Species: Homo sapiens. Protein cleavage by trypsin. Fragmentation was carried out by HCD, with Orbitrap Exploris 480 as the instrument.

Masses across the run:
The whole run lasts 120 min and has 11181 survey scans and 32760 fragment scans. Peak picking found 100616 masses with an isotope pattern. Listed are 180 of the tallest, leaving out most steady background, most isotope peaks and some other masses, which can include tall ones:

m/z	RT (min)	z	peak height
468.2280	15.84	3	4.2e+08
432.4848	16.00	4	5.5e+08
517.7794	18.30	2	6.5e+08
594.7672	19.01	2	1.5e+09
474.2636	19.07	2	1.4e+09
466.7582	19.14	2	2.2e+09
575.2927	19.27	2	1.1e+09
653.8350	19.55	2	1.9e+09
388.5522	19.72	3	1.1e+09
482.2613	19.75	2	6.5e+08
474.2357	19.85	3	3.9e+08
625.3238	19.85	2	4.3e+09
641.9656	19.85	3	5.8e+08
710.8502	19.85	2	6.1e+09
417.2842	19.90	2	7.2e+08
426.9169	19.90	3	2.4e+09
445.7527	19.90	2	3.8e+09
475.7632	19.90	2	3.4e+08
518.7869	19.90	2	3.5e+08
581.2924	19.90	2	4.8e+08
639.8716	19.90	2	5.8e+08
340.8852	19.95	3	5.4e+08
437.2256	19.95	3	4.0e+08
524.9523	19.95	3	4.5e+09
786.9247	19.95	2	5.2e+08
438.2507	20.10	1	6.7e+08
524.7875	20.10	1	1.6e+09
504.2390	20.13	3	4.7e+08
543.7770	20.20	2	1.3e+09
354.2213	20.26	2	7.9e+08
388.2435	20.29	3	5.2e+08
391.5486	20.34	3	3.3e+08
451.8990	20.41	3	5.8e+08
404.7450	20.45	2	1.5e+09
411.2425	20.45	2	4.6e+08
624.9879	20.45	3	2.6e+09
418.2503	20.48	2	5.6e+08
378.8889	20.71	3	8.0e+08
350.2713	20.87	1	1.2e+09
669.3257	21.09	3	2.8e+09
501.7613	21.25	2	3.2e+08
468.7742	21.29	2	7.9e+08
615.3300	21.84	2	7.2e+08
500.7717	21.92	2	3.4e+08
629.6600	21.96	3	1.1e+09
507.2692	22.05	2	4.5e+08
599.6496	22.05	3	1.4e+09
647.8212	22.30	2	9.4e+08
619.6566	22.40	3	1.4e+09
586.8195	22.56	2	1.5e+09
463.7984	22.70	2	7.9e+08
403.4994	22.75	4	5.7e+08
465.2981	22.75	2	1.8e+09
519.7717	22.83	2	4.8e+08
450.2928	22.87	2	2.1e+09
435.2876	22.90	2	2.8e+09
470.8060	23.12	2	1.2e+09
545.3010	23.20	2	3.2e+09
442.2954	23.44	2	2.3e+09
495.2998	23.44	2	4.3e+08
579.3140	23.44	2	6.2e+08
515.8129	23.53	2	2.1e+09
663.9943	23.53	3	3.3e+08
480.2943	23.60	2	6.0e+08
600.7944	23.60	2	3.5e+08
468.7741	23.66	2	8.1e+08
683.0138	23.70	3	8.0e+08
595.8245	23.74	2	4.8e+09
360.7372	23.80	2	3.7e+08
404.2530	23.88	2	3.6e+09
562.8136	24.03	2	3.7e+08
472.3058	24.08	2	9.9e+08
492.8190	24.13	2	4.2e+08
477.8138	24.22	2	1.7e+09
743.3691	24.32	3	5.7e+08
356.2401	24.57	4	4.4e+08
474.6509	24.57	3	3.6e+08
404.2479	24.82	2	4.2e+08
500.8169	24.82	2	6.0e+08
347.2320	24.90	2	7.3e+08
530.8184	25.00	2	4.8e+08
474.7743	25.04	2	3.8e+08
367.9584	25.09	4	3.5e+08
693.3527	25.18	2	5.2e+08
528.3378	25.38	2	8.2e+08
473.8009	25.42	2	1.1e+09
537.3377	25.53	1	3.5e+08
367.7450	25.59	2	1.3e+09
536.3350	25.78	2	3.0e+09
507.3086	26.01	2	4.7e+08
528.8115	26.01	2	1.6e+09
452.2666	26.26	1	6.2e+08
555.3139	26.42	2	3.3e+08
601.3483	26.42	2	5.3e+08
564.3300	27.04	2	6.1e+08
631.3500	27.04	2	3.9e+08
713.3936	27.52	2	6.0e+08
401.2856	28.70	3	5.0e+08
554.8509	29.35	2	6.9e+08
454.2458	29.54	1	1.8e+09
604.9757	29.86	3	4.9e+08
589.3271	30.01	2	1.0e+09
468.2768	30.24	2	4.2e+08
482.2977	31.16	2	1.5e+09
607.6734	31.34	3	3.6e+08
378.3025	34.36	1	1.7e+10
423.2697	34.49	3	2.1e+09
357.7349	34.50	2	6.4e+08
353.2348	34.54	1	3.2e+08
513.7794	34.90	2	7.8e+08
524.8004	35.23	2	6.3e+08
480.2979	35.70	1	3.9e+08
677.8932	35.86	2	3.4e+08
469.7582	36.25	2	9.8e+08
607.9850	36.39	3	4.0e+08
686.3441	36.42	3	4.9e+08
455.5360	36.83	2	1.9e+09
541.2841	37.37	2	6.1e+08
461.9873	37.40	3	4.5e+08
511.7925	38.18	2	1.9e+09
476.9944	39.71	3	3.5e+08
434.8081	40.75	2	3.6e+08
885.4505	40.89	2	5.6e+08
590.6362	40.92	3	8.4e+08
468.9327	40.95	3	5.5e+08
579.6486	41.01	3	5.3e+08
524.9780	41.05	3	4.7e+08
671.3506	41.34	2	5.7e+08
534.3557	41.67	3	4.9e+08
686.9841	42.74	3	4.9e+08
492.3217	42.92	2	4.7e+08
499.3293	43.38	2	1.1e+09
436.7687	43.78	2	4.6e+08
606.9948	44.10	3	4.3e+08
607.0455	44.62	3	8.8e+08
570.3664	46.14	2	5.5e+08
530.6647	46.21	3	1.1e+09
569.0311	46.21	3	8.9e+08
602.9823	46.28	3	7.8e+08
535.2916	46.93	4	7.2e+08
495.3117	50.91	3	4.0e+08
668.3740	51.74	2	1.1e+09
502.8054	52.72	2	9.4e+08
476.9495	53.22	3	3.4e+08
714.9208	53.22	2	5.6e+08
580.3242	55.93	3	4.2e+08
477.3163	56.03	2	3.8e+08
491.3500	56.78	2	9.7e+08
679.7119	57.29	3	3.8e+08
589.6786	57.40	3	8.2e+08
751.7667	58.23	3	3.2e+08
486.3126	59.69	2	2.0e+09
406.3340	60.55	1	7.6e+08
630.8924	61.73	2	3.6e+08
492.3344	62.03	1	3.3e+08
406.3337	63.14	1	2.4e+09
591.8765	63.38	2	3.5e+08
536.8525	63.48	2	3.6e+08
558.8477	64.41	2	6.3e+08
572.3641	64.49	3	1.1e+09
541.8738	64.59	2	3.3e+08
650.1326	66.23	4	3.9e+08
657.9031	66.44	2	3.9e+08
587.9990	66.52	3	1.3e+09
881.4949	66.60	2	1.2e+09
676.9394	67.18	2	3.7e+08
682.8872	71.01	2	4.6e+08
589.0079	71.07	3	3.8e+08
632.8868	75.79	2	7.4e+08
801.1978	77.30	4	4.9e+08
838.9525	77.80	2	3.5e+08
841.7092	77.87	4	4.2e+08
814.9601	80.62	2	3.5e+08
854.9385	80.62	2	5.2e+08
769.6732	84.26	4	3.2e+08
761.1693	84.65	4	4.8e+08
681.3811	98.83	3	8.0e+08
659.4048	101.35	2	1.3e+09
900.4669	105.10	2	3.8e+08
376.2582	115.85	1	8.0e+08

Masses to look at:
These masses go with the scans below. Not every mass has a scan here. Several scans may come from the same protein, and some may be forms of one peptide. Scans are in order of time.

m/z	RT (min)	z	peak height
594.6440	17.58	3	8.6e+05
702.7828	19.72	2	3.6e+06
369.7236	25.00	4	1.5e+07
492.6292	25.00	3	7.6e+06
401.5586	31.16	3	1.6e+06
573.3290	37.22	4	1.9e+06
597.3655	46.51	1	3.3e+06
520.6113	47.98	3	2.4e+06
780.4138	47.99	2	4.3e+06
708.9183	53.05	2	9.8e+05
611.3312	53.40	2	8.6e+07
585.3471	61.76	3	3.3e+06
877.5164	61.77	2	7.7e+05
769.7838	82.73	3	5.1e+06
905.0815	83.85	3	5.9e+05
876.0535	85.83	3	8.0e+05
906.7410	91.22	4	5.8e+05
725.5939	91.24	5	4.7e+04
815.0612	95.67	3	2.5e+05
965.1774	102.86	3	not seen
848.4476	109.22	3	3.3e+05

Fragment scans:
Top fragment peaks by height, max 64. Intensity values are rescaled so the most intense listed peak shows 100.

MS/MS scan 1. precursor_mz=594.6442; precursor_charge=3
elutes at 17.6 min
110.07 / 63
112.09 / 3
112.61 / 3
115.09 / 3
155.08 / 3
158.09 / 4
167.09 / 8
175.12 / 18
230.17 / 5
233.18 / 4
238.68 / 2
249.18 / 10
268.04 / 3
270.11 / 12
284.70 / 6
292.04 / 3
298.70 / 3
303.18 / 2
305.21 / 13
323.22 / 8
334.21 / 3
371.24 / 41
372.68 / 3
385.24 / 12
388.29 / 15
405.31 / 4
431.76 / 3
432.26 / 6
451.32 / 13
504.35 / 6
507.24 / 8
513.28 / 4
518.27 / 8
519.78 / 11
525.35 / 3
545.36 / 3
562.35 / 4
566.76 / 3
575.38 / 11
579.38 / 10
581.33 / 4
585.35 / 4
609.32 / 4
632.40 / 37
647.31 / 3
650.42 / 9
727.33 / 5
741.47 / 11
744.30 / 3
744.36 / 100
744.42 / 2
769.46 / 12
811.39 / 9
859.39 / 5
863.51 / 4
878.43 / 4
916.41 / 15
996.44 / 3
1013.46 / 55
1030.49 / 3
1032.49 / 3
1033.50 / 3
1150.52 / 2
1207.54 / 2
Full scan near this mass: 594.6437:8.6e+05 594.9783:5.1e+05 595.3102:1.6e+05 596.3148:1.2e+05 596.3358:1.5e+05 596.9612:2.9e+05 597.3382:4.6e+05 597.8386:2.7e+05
Hits:
* K[+304.2071]AAGHPGDPESQQR (0.60)
* [+304.2071]-KAAGHPGDPESQQR (0.40)
The site of the modification is ambiguous.
Source protein: Talin-1 (TLN1, Q9Y490)
Peaks accounted for (best match): 110.07 immonium H | 112.09 immonium R-NH3 | 155.08 int PG | 158.09 y1-NH3 | 175.12 y1 | 270.11 int PGD | 303.18 y2 | 305.21 intact tag | 372.68 y6++ | 385.24 b5++ | 405.31 a1 | 504.35 b2 | 507.24 y9++ | 518.27 y4 | 519.78 b8++ | 566.76 y10-H2O++ | 575.38 b3 | 632.40 b4 | 647.31 y5 | 727.33 y6-NH3 | 741.47 a5 | 744.36 y6 | 769.46 b5 | 859.39 y7 | 916.41 y8 | 996.44 y9-NH3 | 1013.46 y9 | 1150.52 y10 | 1207.54 y11

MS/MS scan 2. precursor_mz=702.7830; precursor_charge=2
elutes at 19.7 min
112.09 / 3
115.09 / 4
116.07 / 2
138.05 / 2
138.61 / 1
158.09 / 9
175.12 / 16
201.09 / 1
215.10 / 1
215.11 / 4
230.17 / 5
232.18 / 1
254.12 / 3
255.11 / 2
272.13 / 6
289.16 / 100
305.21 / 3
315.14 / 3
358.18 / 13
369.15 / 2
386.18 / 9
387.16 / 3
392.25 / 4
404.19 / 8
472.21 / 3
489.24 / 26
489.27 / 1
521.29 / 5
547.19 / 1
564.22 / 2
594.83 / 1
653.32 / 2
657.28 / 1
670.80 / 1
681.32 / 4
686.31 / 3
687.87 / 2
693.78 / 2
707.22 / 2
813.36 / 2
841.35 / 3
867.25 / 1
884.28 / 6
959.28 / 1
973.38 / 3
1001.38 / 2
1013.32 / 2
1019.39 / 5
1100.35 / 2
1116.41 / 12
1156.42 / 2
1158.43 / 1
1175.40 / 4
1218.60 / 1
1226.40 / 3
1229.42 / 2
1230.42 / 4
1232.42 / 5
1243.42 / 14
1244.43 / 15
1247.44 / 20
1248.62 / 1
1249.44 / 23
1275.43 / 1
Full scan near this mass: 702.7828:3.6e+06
Hits:
* [+304.2071]-SEC[+57.0215]C[+57.0215]C[+57.0215]DGGR (0.99)
Source protein: Fibrillin-1 (FBN1, P35555) (or a close relative)
Peaks accounted for: 112.09 immonium R-NH3 | 158.09 y1-NH3 | 175.12 y1 | 215.11 y2-NH3 | 272.13 y3-NH3 | 289.16 y3 | 305.21 intact tag | 386.18 y4-H2O | 387.16 y4-NH3 | 392.25 b1 | 404.19 y4 | 521.29 b2 | 547.19 y5-NH3 | 564.22 y5 | 653.32 a3 | 681.32 b3 | 693.78 parent-H2O++ | 707.22 y6-NH3 | 813.36 a4 | 841.35 b4 | 867.25 y7-NH3 | 884.28 y7 | 973.38 a5 | 1001.38 b5 | 1013.32 y8 | 1116.41 b6

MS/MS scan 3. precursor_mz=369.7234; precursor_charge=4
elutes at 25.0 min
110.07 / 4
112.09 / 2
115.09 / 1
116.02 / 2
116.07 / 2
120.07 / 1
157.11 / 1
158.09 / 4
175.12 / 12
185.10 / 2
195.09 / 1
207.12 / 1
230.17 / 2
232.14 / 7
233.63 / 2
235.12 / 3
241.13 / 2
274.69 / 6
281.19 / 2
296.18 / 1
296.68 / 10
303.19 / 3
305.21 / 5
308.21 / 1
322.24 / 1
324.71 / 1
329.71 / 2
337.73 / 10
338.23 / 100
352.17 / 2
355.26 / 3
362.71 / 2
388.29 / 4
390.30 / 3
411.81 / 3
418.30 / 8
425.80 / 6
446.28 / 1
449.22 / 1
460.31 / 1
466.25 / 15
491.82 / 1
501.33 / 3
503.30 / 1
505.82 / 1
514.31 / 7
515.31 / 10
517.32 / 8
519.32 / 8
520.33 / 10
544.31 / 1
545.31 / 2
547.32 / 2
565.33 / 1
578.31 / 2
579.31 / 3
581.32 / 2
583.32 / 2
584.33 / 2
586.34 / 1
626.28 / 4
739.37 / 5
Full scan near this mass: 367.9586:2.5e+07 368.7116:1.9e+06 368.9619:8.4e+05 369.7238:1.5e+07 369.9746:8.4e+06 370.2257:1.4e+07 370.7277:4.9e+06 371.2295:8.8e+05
Hits:
* [+304.2071]-K[+304.2071]LC[+57.0215]PHGR (0.99)
Source protein: Fibrillin-1 (FBN1, P35555)
Peaks accounted for: 110.07 immonium H | 112.09 immonium R-NH3 | 157.11 y1-H2O | 158.09 y1-NH3 | 175.12 y1 | 185.10 y3++ | 232.14 y2 | 233.63 y4++ | 305.21 intact tag | 352.17 y3-NH3 | 425.80 b2++ | 449.22 y4-NH3 | 466.25 y4 | 505.82 b3++ | 626.28 y5 | 739.37 y6

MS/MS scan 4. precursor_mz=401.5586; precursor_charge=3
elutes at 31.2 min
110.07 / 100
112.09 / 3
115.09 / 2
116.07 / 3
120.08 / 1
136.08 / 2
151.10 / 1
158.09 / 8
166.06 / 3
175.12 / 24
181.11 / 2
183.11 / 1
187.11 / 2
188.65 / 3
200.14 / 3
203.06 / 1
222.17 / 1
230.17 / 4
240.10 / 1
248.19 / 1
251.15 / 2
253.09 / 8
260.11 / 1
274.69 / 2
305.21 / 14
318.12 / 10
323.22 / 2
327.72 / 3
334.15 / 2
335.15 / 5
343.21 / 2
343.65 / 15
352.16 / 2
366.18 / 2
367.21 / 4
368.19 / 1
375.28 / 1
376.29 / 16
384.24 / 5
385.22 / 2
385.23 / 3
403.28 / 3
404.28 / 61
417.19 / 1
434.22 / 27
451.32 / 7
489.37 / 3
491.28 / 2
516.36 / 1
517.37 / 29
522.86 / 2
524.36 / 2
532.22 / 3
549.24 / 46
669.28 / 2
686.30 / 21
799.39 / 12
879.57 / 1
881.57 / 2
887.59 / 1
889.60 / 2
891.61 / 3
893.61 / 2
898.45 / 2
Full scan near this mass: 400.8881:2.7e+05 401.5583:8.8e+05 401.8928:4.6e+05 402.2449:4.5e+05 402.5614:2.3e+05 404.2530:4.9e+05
Hits:
* [+304.2071]-VIHDVC[+57.0215]R (0.99)
Source protein: Fibrillin-1 (FBN1, P35555)
Peaks accounted for: 110.07 immonium H | 112.09 immonium R-NH3 | 158.09 y1-NH3 | 175.12 y1 | 251.15 int IH | 253.09 int HD | 260.11 int VC[+57.0215] | 305.21 intact tag | 318.12 y2-NH3 | 327.72 b3++ | 335.15 y2 | 343.65 y5++ | 352.16 int HDV | 366.18 int IHD | 376.29 a1 | 385.23 b4++ | 404.28 b1 | 417.19 y3-NH3 | 434.22 y3 | 489.37 a2 | 517.37 b2 | 532.22 y4-NH3 | 549.24 y4 | 669.28 y5-NH3 | 686.30 y5 | 799.39 y6

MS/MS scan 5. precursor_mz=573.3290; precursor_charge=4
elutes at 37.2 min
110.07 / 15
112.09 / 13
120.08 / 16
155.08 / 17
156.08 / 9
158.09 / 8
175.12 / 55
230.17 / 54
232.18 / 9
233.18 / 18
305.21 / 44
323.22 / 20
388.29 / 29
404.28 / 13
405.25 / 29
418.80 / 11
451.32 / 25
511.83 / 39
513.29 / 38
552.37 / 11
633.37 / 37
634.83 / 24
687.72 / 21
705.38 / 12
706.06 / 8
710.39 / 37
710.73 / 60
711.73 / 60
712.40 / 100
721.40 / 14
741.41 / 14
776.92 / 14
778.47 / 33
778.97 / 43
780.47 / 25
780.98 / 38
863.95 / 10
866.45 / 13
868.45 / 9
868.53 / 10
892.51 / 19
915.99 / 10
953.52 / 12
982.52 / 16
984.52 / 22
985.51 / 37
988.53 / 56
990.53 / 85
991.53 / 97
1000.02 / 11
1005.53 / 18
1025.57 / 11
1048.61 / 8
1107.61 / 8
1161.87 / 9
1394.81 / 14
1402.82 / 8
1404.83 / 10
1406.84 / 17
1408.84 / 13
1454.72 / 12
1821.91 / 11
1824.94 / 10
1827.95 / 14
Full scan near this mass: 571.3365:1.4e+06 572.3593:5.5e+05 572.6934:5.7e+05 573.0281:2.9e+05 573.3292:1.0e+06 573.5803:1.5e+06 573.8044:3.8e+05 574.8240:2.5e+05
Hits:
* [+304.2071]-VK[+304.2071]ADQDSEAMK[+304.2071]R (0.99)
Source protein: Talin-1 (TLN1, Q9Y490)
Peaks accounted for: 112.09 immonium R-NH3 | 158.09 y1-NH3 | 175.12 y1 | 305.21 intact tag | 404.28 b1 | 405.25 y4++ | 418.80 b2++ | 511.83 b4++ | 513.29 y6++ | 633.37 b6++ | 634.83 y8++ | 706.06 b11+++ | 741.41 b8++ | 776.92 b9++ | 1025.57 y6 | 1454.72 y10

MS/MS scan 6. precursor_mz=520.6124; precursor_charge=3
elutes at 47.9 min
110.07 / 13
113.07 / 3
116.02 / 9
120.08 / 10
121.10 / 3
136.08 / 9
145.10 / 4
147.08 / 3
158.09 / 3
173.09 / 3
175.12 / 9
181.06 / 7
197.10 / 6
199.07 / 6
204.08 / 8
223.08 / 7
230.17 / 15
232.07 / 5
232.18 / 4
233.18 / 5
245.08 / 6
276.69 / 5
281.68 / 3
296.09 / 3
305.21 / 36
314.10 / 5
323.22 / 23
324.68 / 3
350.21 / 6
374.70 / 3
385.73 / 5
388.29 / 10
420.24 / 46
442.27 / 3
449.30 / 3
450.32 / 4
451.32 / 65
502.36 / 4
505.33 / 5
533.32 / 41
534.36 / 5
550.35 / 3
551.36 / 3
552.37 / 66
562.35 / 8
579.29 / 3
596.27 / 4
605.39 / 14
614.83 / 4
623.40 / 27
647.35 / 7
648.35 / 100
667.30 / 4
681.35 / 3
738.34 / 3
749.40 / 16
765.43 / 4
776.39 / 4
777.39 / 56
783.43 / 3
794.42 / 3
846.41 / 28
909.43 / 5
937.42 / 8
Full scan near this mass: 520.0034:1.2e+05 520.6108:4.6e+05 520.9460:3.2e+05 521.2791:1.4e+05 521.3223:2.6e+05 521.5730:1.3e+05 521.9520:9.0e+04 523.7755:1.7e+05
Hits:
* [+304.2071]-DLDEC[+57.0215]ATK[+304.2071] (0.99)
Source protein: Fibrillin-1 (FBN1, P35555)
Peaks accounted for: 145.10 int AT-CO | 173.09 int AT | 204.08 int C[+57.0215]A-CO | 232.07 int C[+57.0215]A | 245.08 int DE | 276.69 y2++ | 305.21 intact tag | 420.24 b1 | 451.32 y1 | 505.33 a2 | 533.32 b2 | 534.36 y2-H2O | 552.37 y2 | 605.39 y3-H2O | 623.40 y3 | 648.35 b3 | 749.40 a4 | 765.43 y4-H2O | 777.39 b4 | 783.43 y4 | 909.43 a5 | 937.42 b5

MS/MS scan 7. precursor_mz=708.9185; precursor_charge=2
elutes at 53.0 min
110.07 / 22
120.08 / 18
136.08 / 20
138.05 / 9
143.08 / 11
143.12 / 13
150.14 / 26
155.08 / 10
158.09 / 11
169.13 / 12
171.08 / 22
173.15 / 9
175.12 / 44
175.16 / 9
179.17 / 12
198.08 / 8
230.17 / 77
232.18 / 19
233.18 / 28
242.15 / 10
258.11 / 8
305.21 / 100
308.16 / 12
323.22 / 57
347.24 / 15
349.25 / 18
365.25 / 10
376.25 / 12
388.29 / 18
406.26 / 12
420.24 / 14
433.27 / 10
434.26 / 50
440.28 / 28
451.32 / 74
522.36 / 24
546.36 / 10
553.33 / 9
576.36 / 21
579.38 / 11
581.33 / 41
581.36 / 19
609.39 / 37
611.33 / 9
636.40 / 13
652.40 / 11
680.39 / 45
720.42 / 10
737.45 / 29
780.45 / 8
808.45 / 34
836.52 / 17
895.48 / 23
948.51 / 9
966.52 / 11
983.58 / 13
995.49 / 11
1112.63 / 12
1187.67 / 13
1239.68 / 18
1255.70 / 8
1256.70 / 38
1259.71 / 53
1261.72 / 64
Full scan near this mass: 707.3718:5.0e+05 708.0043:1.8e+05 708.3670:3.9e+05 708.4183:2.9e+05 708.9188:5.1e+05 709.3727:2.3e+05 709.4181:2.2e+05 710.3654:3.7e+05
Hits:
* [+304.2071]-Q[+0.9840]FVQSAK[+304.2071] (0.99)
Source protein: Talin-1 (TLN1, Q9Y490)
Peaks accounted for: 120.08 immonium F | 305.21 intact tag | 406.26 a1 | 434.26 b1 | 451.32 y1 | 522.36 y2 | 553.33 a2 | 581.33 b2 | 609.39 y3 | 652.40 a3 | 680.39 b3 | 720.42 y4-NH3 | 737.45 y4 | 780.45 a4 | 808.45 b4 | 836.52 y5 | 895.48 b5 | 948.51 b6-H2O | 966.52 b6 | 983.58 y6

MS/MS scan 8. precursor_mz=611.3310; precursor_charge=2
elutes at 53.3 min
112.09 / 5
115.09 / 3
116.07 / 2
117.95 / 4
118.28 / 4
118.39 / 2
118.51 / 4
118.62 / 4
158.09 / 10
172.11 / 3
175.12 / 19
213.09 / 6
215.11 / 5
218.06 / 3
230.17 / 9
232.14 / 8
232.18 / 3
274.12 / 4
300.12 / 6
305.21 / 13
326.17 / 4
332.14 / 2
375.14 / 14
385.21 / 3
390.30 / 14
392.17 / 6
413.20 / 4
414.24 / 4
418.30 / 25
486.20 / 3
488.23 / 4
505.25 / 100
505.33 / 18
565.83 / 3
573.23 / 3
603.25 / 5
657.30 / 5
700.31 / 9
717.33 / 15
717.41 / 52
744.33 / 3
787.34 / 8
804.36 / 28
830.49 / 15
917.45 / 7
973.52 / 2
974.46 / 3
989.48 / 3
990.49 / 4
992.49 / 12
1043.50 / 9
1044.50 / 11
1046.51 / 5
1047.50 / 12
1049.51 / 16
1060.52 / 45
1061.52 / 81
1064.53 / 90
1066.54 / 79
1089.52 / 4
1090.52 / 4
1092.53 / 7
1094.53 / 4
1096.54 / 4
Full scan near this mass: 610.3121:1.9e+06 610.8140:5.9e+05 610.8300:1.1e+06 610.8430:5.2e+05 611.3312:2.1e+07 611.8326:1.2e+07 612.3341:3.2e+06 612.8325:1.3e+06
Hits:
* [+304.2071]-ISPDLC[+57.0215]GR (0.99)
Source protein: Fibrillin-1 (FBN1, P35555)
Peaks accounted for: 112.09 immonium R-NH3 | 158.09 y1-NH3 | 175.12 y1 | 213.09 int PD | 215.11 y2-NH3 | 218.06 int C[+57.0215]G | 232.14 y2 | 274.12 int LC[+57.0215] | 300.12 int SPD | 305.21 intact tag | 326.17 int PDL | 375.14 y3-NH3 | 390.30 a1 | 392.17 y3 | 413.20 int SPDL | 418.30 b1 | 486.20 int PDLC[+57.0215] | 488.23 y4-NH3 | 505.25 y4 | 505.33 b2 | 603.25 y5-NH3 | 700.31 y6-NH3 | 717.33 y6 | 717.41 b4 | 787.34 y7-NH3 | 804.36 y7 | 830.49 b5

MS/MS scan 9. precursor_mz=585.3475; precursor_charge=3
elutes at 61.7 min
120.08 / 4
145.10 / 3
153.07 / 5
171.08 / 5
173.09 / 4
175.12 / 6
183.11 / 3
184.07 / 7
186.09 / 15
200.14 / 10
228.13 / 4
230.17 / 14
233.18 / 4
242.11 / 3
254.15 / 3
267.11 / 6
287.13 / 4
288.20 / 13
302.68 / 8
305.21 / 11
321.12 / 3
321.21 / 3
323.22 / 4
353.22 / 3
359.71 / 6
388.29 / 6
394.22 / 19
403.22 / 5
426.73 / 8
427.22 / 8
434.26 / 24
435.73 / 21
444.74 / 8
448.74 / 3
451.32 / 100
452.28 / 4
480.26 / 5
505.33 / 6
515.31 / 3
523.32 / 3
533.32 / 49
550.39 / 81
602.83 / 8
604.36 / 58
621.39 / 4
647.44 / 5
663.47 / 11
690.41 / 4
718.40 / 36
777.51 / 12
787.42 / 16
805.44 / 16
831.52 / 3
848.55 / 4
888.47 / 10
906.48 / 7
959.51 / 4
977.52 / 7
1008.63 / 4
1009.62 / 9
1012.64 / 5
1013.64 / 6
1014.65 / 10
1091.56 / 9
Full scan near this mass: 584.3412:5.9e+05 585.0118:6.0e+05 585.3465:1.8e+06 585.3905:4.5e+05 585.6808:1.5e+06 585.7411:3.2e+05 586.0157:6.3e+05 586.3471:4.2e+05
Hits:
* [+304.2071]-EVANSTANLVK[+304.2071] (0.99)
Source protein: Talin-1 (TLN1, Q9Y490) (or a close relative)
Peaks accounted for: 145.10 int TA-CO | 173.09 int TA | 186.09 int AN | 200.14 int NL-CO | 228.13 int NL | 287.13 int TAN | 305.21 intact tag | 434.26 b1 | 451.32 y1 | 505.33 a2 | 515.31 b2-H2O | 533.32 b2 | 550.39 y2 | 604.36 b3 | 663.47 y3 | 690.41 a4 | 718.40 b4 | 777.51 y4 | 787.42 b5-H2O | 805.44 b5 | 831.52 y5-NH3 | 848.55 y5 | 888.47 b6-H2O | 906.48 b6 | 959.51 b7-H2O | 977.52 b7 | 1091.56 b8

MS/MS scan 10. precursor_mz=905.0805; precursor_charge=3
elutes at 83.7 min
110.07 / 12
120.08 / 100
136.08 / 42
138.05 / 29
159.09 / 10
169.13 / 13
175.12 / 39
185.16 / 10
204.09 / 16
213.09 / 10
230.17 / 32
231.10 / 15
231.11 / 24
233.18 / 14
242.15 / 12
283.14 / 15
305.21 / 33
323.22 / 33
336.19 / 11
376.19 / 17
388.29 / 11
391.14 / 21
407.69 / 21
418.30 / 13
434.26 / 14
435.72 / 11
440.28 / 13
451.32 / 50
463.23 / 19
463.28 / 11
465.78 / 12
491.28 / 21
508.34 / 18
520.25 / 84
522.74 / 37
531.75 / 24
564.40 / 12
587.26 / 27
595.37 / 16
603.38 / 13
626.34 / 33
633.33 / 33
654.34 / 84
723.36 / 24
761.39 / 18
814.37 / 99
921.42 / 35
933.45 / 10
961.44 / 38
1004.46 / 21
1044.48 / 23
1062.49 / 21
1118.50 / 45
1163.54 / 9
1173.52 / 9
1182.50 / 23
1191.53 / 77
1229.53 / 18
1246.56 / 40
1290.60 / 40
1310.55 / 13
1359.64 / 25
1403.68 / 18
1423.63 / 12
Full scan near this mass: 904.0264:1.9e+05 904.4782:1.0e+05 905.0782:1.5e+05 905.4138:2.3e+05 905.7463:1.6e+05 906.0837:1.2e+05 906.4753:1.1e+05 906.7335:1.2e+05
Hits:
* [+304.2071]-EGYC[+57.0215]FTEVLQNM[+15.9949]C[+57.0215]QIGSSNR (0.99)
Source protein: Fibrillin-1 (FBN1, P35555)
Peaks accounted for: 120.08 immonium F | 136.08 immonium Y | 175.12 y1 | 213.09 int TE-H2O | 231.10 int TE | 242.15 int LQ | 305.21 intact tag | 376.19 y3 | 434.26 b1 | 463.23 y4 | 463.28 a2 | 491.28 b2 | 520.25 y5 | 626.34 a3 | 633.33 y6 | 654.34 b3 | 761.39 y7 | 814.37 b4 | 921.42 y8 | 933.45 a5 | 961.44 b5 | 1004.46 y9-CH4SO | 1044.48 b6-H2O | 1062.49 b6 | 1118.50 y10-CH4SO | 1163.54 a7 | 1173.52 b7-H2O | 1182.50 y10 | 1191.53 b7 | 1246.56 y11-CH4SO | 1290.60 b8 | 1310.55 y11 | 1359.64 y12-CH4SO | 1403.68 b9 | 1423.63 y12

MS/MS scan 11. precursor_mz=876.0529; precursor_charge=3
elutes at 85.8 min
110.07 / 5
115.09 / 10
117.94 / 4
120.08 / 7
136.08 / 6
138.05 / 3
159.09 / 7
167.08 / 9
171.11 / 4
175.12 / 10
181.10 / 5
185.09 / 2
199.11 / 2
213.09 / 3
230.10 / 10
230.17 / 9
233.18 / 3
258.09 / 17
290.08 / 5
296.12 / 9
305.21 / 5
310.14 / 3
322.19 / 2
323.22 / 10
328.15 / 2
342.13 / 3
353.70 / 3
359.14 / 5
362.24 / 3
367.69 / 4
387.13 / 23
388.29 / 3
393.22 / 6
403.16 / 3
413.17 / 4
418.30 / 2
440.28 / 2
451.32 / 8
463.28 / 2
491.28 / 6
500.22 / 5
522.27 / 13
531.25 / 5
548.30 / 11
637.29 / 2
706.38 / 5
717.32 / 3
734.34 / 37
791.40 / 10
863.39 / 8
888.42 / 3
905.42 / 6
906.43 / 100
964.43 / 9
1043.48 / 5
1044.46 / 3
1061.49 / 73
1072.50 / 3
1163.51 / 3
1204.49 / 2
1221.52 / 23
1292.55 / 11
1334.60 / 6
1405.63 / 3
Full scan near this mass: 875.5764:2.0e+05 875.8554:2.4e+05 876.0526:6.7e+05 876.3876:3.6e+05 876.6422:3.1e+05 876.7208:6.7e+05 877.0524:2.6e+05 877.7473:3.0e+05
Hits:
* [+304.2071]-GEGWGDPC[+57.0215]ELC[+57.0215]PTEPDEAFR (0.99)
Source protein: Fibrillin-1 (FBN1, P35555)
Peaks accounted for: 120.08 immonium F | 159.09 immonium W | 171.11 int PT-CO | 175.12 y1 | 181.10 int PT-H2O | 185.09 int DP-CO | 199.11 int PT | 213.09 int DP | 230.10 int PC[+57.0215]-CO | 258.09 int PC[+57.0215] | 290.08 int C[+57.0215]E | 305.21 intact tag | 310.14 int PTE-H2O | 322.19 y2 | 328.15 int PTE | 342.13 int EPD | 359.14 int C[+57.0215]PT | 362.24 b1 | 387.13 int PC[+57.0215]E | 393.22 y3 | 403.16 int C[+57.0215]EL | 413.17 int PDEA | 463.28 a2 | 491.28 b2 | 500.22 int PC[+57.0215]EL | 522.27 y4 | 531.25 y9++ | 548.30 b3 | 637.29 y5 | 717.32 y6-NH3 | 734.34 y6 | 791.40 b5 | 863.39 y7 | 888.42 b6-H2O | 906.43 b6 | 964.43 y8 | 1043.48 y9-H2O | 1044.46 y9-NH3 | 1061.49 y9 | 1163.51 b8 | 1204.49 y10-NH3 | 1221.52 y10 | 1292.55 b9 | 1334.60 y11 | 1405.63 b10

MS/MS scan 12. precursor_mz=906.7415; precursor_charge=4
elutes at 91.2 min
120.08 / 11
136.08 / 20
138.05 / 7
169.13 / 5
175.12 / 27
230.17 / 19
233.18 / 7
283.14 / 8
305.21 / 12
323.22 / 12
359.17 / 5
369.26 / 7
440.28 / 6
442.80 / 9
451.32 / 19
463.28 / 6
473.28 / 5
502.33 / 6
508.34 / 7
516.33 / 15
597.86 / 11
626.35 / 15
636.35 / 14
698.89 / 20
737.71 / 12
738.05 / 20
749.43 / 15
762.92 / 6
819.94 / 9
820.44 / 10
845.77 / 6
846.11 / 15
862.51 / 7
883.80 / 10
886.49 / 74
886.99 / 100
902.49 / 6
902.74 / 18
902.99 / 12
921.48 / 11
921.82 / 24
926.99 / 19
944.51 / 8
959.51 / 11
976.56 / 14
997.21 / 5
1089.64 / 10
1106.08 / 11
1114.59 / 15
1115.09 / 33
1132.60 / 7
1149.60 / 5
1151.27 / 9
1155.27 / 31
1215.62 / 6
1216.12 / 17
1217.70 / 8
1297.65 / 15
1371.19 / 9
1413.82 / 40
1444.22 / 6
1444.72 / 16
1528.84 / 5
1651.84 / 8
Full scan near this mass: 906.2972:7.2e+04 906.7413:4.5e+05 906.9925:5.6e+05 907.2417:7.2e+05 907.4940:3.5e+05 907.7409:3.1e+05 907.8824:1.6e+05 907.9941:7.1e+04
Hits:
* [+304.2071]-K[+304.2071]FFYSDQNVDSRDPVQLNLLYVQAR (0.99)
Source protein: Talin-1 (TLN1, Q9Y490) (or a close relative)
Peaks accounted for: 120.08 immonium F | 136.08 immonium Y | 175.12 y1 | 305.21 intact tag | 359.17 int DSR | 369.26 b1++ | 442.80 b2++ | 473.28 y4 | 516.33 b3++ | 597.86 b4++ | 636.35 y5 | 698.89 b6++ | 737.71 b13+++ | 738.05 b13+++ isotope | 749.43 y6 | 762.92 b7++ | 819.94 b8++ | 820.44 b8++ isotope | 845.77 b16+++ | 846.11 b16+++ isotope | 862.51 y7 | 886.49 y15++ | 886.99 y15++ isotope | 902.49 parent-NH3++++ | 902.74 parent-NH3++++ isotope | 902.99 parent-NH3++++ 2nd isotope | 921.48 b18+++ | 921.82 b18+++ isotope | 926.99 b10++ | 976.56 y8 | 1089.64 y9 | 1114.59 y19++ | 1115.09 y19++ isotope | 1215.62 y21++ | 1217.70 y10 | 1413.82 y12 | 1444.22 y24++ | 1444.72 y24++ isotope | 1528.84 y13

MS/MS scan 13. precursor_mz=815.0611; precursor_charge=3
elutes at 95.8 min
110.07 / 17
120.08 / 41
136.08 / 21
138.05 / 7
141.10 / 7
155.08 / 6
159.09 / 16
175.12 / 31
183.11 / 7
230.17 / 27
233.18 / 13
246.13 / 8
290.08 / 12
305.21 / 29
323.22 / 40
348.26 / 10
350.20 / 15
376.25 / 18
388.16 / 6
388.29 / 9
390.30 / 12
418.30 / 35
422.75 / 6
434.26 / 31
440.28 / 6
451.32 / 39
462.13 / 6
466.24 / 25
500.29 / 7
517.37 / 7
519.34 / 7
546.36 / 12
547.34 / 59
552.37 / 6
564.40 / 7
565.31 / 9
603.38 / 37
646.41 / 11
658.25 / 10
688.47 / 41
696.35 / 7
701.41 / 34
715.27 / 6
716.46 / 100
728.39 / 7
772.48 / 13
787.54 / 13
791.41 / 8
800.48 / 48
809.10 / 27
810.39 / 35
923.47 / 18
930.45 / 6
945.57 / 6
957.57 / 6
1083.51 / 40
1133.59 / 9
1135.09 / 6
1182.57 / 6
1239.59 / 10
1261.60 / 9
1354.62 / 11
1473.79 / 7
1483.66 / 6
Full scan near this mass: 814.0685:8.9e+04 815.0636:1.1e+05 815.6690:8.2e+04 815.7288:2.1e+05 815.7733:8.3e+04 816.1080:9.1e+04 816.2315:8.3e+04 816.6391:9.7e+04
Hits:
* [+304.2071]-EIPGVC[+57.0215]EN[+0.9840]GVC[+57.0215]INMVGSFR (0.99)
Source protein: Fibrillin-1 (FBN1, P35555)
Peaks accounted for: 120.08 immonium F | 175.12 y1 | 305.21 intact tag | 388.16 int C[+57.0215]IN | 434.26 b1 | 462.13 int C[+57.0215]EN[+0.9840]G | 466.24 y4 | 519.34 a2 | 547.34 b2 | 565.31 y5 | 658.25 int PGVC[+57.0215]EN[+0.9840] | 696.35 y6 | 701.41 b4 | 772.48 a5 | 800.48 b5 | 810.39 y7 | 923.47 y8 | 1083.51 y9 | 1182.57 y10 | 1239.59 y11 | 1261.60 b9 | 1354.62 y12 | 1483.66 y13

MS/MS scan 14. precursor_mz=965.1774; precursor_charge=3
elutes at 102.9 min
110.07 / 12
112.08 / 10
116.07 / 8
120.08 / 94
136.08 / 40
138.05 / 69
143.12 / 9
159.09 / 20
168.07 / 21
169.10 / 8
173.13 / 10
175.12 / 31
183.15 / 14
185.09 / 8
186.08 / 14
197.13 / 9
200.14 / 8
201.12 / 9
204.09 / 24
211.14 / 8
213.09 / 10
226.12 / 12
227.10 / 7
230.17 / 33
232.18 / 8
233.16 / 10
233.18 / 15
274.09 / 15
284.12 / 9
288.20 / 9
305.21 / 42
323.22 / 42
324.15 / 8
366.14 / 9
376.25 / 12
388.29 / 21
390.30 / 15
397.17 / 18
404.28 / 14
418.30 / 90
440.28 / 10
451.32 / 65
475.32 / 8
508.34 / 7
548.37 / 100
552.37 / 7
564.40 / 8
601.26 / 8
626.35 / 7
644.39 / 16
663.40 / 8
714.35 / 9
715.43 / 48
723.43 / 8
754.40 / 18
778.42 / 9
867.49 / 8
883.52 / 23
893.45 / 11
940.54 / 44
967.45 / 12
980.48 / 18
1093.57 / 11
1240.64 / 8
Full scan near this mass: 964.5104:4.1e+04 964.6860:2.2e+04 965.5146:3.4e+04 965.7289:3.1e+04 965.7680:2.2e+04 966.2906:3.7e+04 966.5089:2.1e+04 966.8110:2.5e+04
Hits:
* [+304.2071]-IPEAPAGPPSDFGLFLSDDDPK[+304.2071] (0.99)
Source protein: Talin-1 (TLN1, Q9Y490)
Peaks accounted for: 120.08 immonium F | 169.10 int AP | 173.13 int LS-CO | 185.09 int PS | 201.12 int LS | 213.09 int DP | 226.12 int PAG | 227.10 int PE | 305.21 intact tag | 390.30 a1 | 397.17 int PPSD | 418.30 b1 | 451.32 y1 | 548.37 y2 | 601.26 int PPSDFG | 644.39 b3 | 663.40 y3 | 715.43 b4 | 778.42 y4 | 883.52 b6 | 893.45 y5 | 940.54 b7 | 980.48 y6 | 1093.57 y7 | 1240.64 y8

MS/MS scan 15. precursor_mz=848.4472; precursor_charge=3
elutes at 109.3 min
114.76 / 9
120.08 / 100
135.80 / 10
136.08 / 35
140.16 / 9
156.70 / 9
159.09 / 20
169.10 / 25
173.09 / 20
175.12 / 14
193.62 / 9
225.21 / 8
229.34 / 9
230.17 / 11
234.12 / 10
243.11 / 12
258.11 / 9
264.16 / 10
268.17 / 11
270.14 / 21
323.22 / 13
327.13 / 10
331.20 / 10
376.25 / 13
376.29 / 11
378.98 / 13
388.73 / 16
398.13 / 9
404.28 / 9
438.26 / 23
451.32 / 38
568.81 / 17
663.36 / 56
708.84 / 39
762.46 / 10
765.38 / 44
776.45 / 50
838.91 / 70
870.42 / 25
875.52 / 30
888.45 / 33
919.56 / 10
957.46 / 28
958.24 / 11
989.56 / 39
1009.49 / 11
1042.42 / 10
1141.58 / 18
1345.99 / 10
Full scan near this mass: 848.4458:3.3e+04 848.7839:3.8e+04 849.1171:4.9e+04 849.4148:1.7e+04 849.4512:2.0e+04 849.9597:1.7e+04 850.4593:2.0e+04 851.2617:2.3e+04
Hits: not identified

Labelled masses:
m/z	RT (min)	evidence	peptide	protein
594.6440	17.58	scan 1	K[+304.2071]AAGHPGDPESQQR (site uncertain)	TLN1
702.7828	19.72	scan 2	[+304.2071]-SEC[+57.0215]C[+57.0215]C[+57.0215]DGGR	FBN1 (or a close relative)
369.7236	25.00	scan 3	[+304.2071]-K[+304.2071]LC[+57.0215]PHGR	FBN1
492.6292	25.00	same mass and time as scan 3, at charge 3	[+304.2071]-K[+304.2071]LC[+57.0215]PHGR	FBN1
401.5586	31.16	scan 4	[+304.2071]-VIHDVC[+57.0215]R	FBN1
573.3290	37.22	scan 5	[+304.2071]-VK[+304.2071]ADQDSEAMK[+304.2071]R	TLN1
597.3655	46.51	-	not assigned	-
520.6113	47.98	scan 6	[+304.2071]-DLDEC[+57.0215]ATK[+304.2071]	FBN1
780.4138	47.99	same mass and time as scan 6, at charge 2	[+304.2071]-DLDEC[+57.0215]ATK[+304.2071]	FBN1
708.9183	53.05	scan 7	[+304.2071]-Q[+0.9840]FVQSAK[+304.2071]	TLN1
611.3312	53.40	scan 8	[+304.2071]-ISPDLC[+57.0215]GR	FBN1
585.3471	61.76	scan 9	[+304.2071]-EVANSTANLVK[+304.2071]	TLN1 (or a close relative)
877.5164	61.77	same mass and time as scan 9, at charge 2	[+304.2071]-EVANSTANLVK[+304.2071]	TLN1 (or a close relative)
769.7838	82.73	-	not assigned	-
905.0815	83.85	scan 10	[+304.2071]-EGYC[+57.0215]FTEVLQNM[+15.9949]C[+57.0215]QIGSSNR	FBN1
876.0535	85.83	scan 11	[+304.2071]-GEGWGDPC[+57.0215]ELC[+57.0215]PTEPDEAFR	FBN1
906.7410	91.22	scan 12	[+304.2071]-K[+304.2071]FFYSDQNVDSRDPVQLNLLYVQAR	TLN1 (or a close relative)
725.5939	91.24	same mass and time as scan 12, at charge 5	[+304.2071]-K[+304.2071]FFYSDQNVDSRDPVQLNLLYVQAR	TLN1 (or a close relative)
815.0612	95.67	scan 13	[+304.2071]-EIPGVC[+57.0215]EN[+0.9840]GVC[+57.0215]INMVGSFR	FBN1
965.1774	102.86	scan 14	[+304.2071]-IPEAPAGPPSDFGLFLSDDDPK[+304.2071]	TLN1
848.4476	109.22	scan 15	not assigned	-

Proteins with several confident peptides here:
- Scans 1, 5, 7, 9, 12 and 14: 6 peptides of Talin-1 (TLN1, Q9Y490). These scans cover residues 36-57, 196-220, 1171-1184, 1524-1541 and 2444-2455 of its 2541 residues. 2 of the peptides could also come from a close relative.
- Scans 2, 3, 4, 6, 8, 10, 11 and 13: 8 peptides of Fibrillin-1 (FBN1, P35555). These scans cover residues 1076-1083, 1772-1790, 2089-2108, 2336-2355, 2361-2369, 2388-2394, 2408-2414 and 2485-2492 of its 2871 residues. 1 of the peptides could also come from a close relative.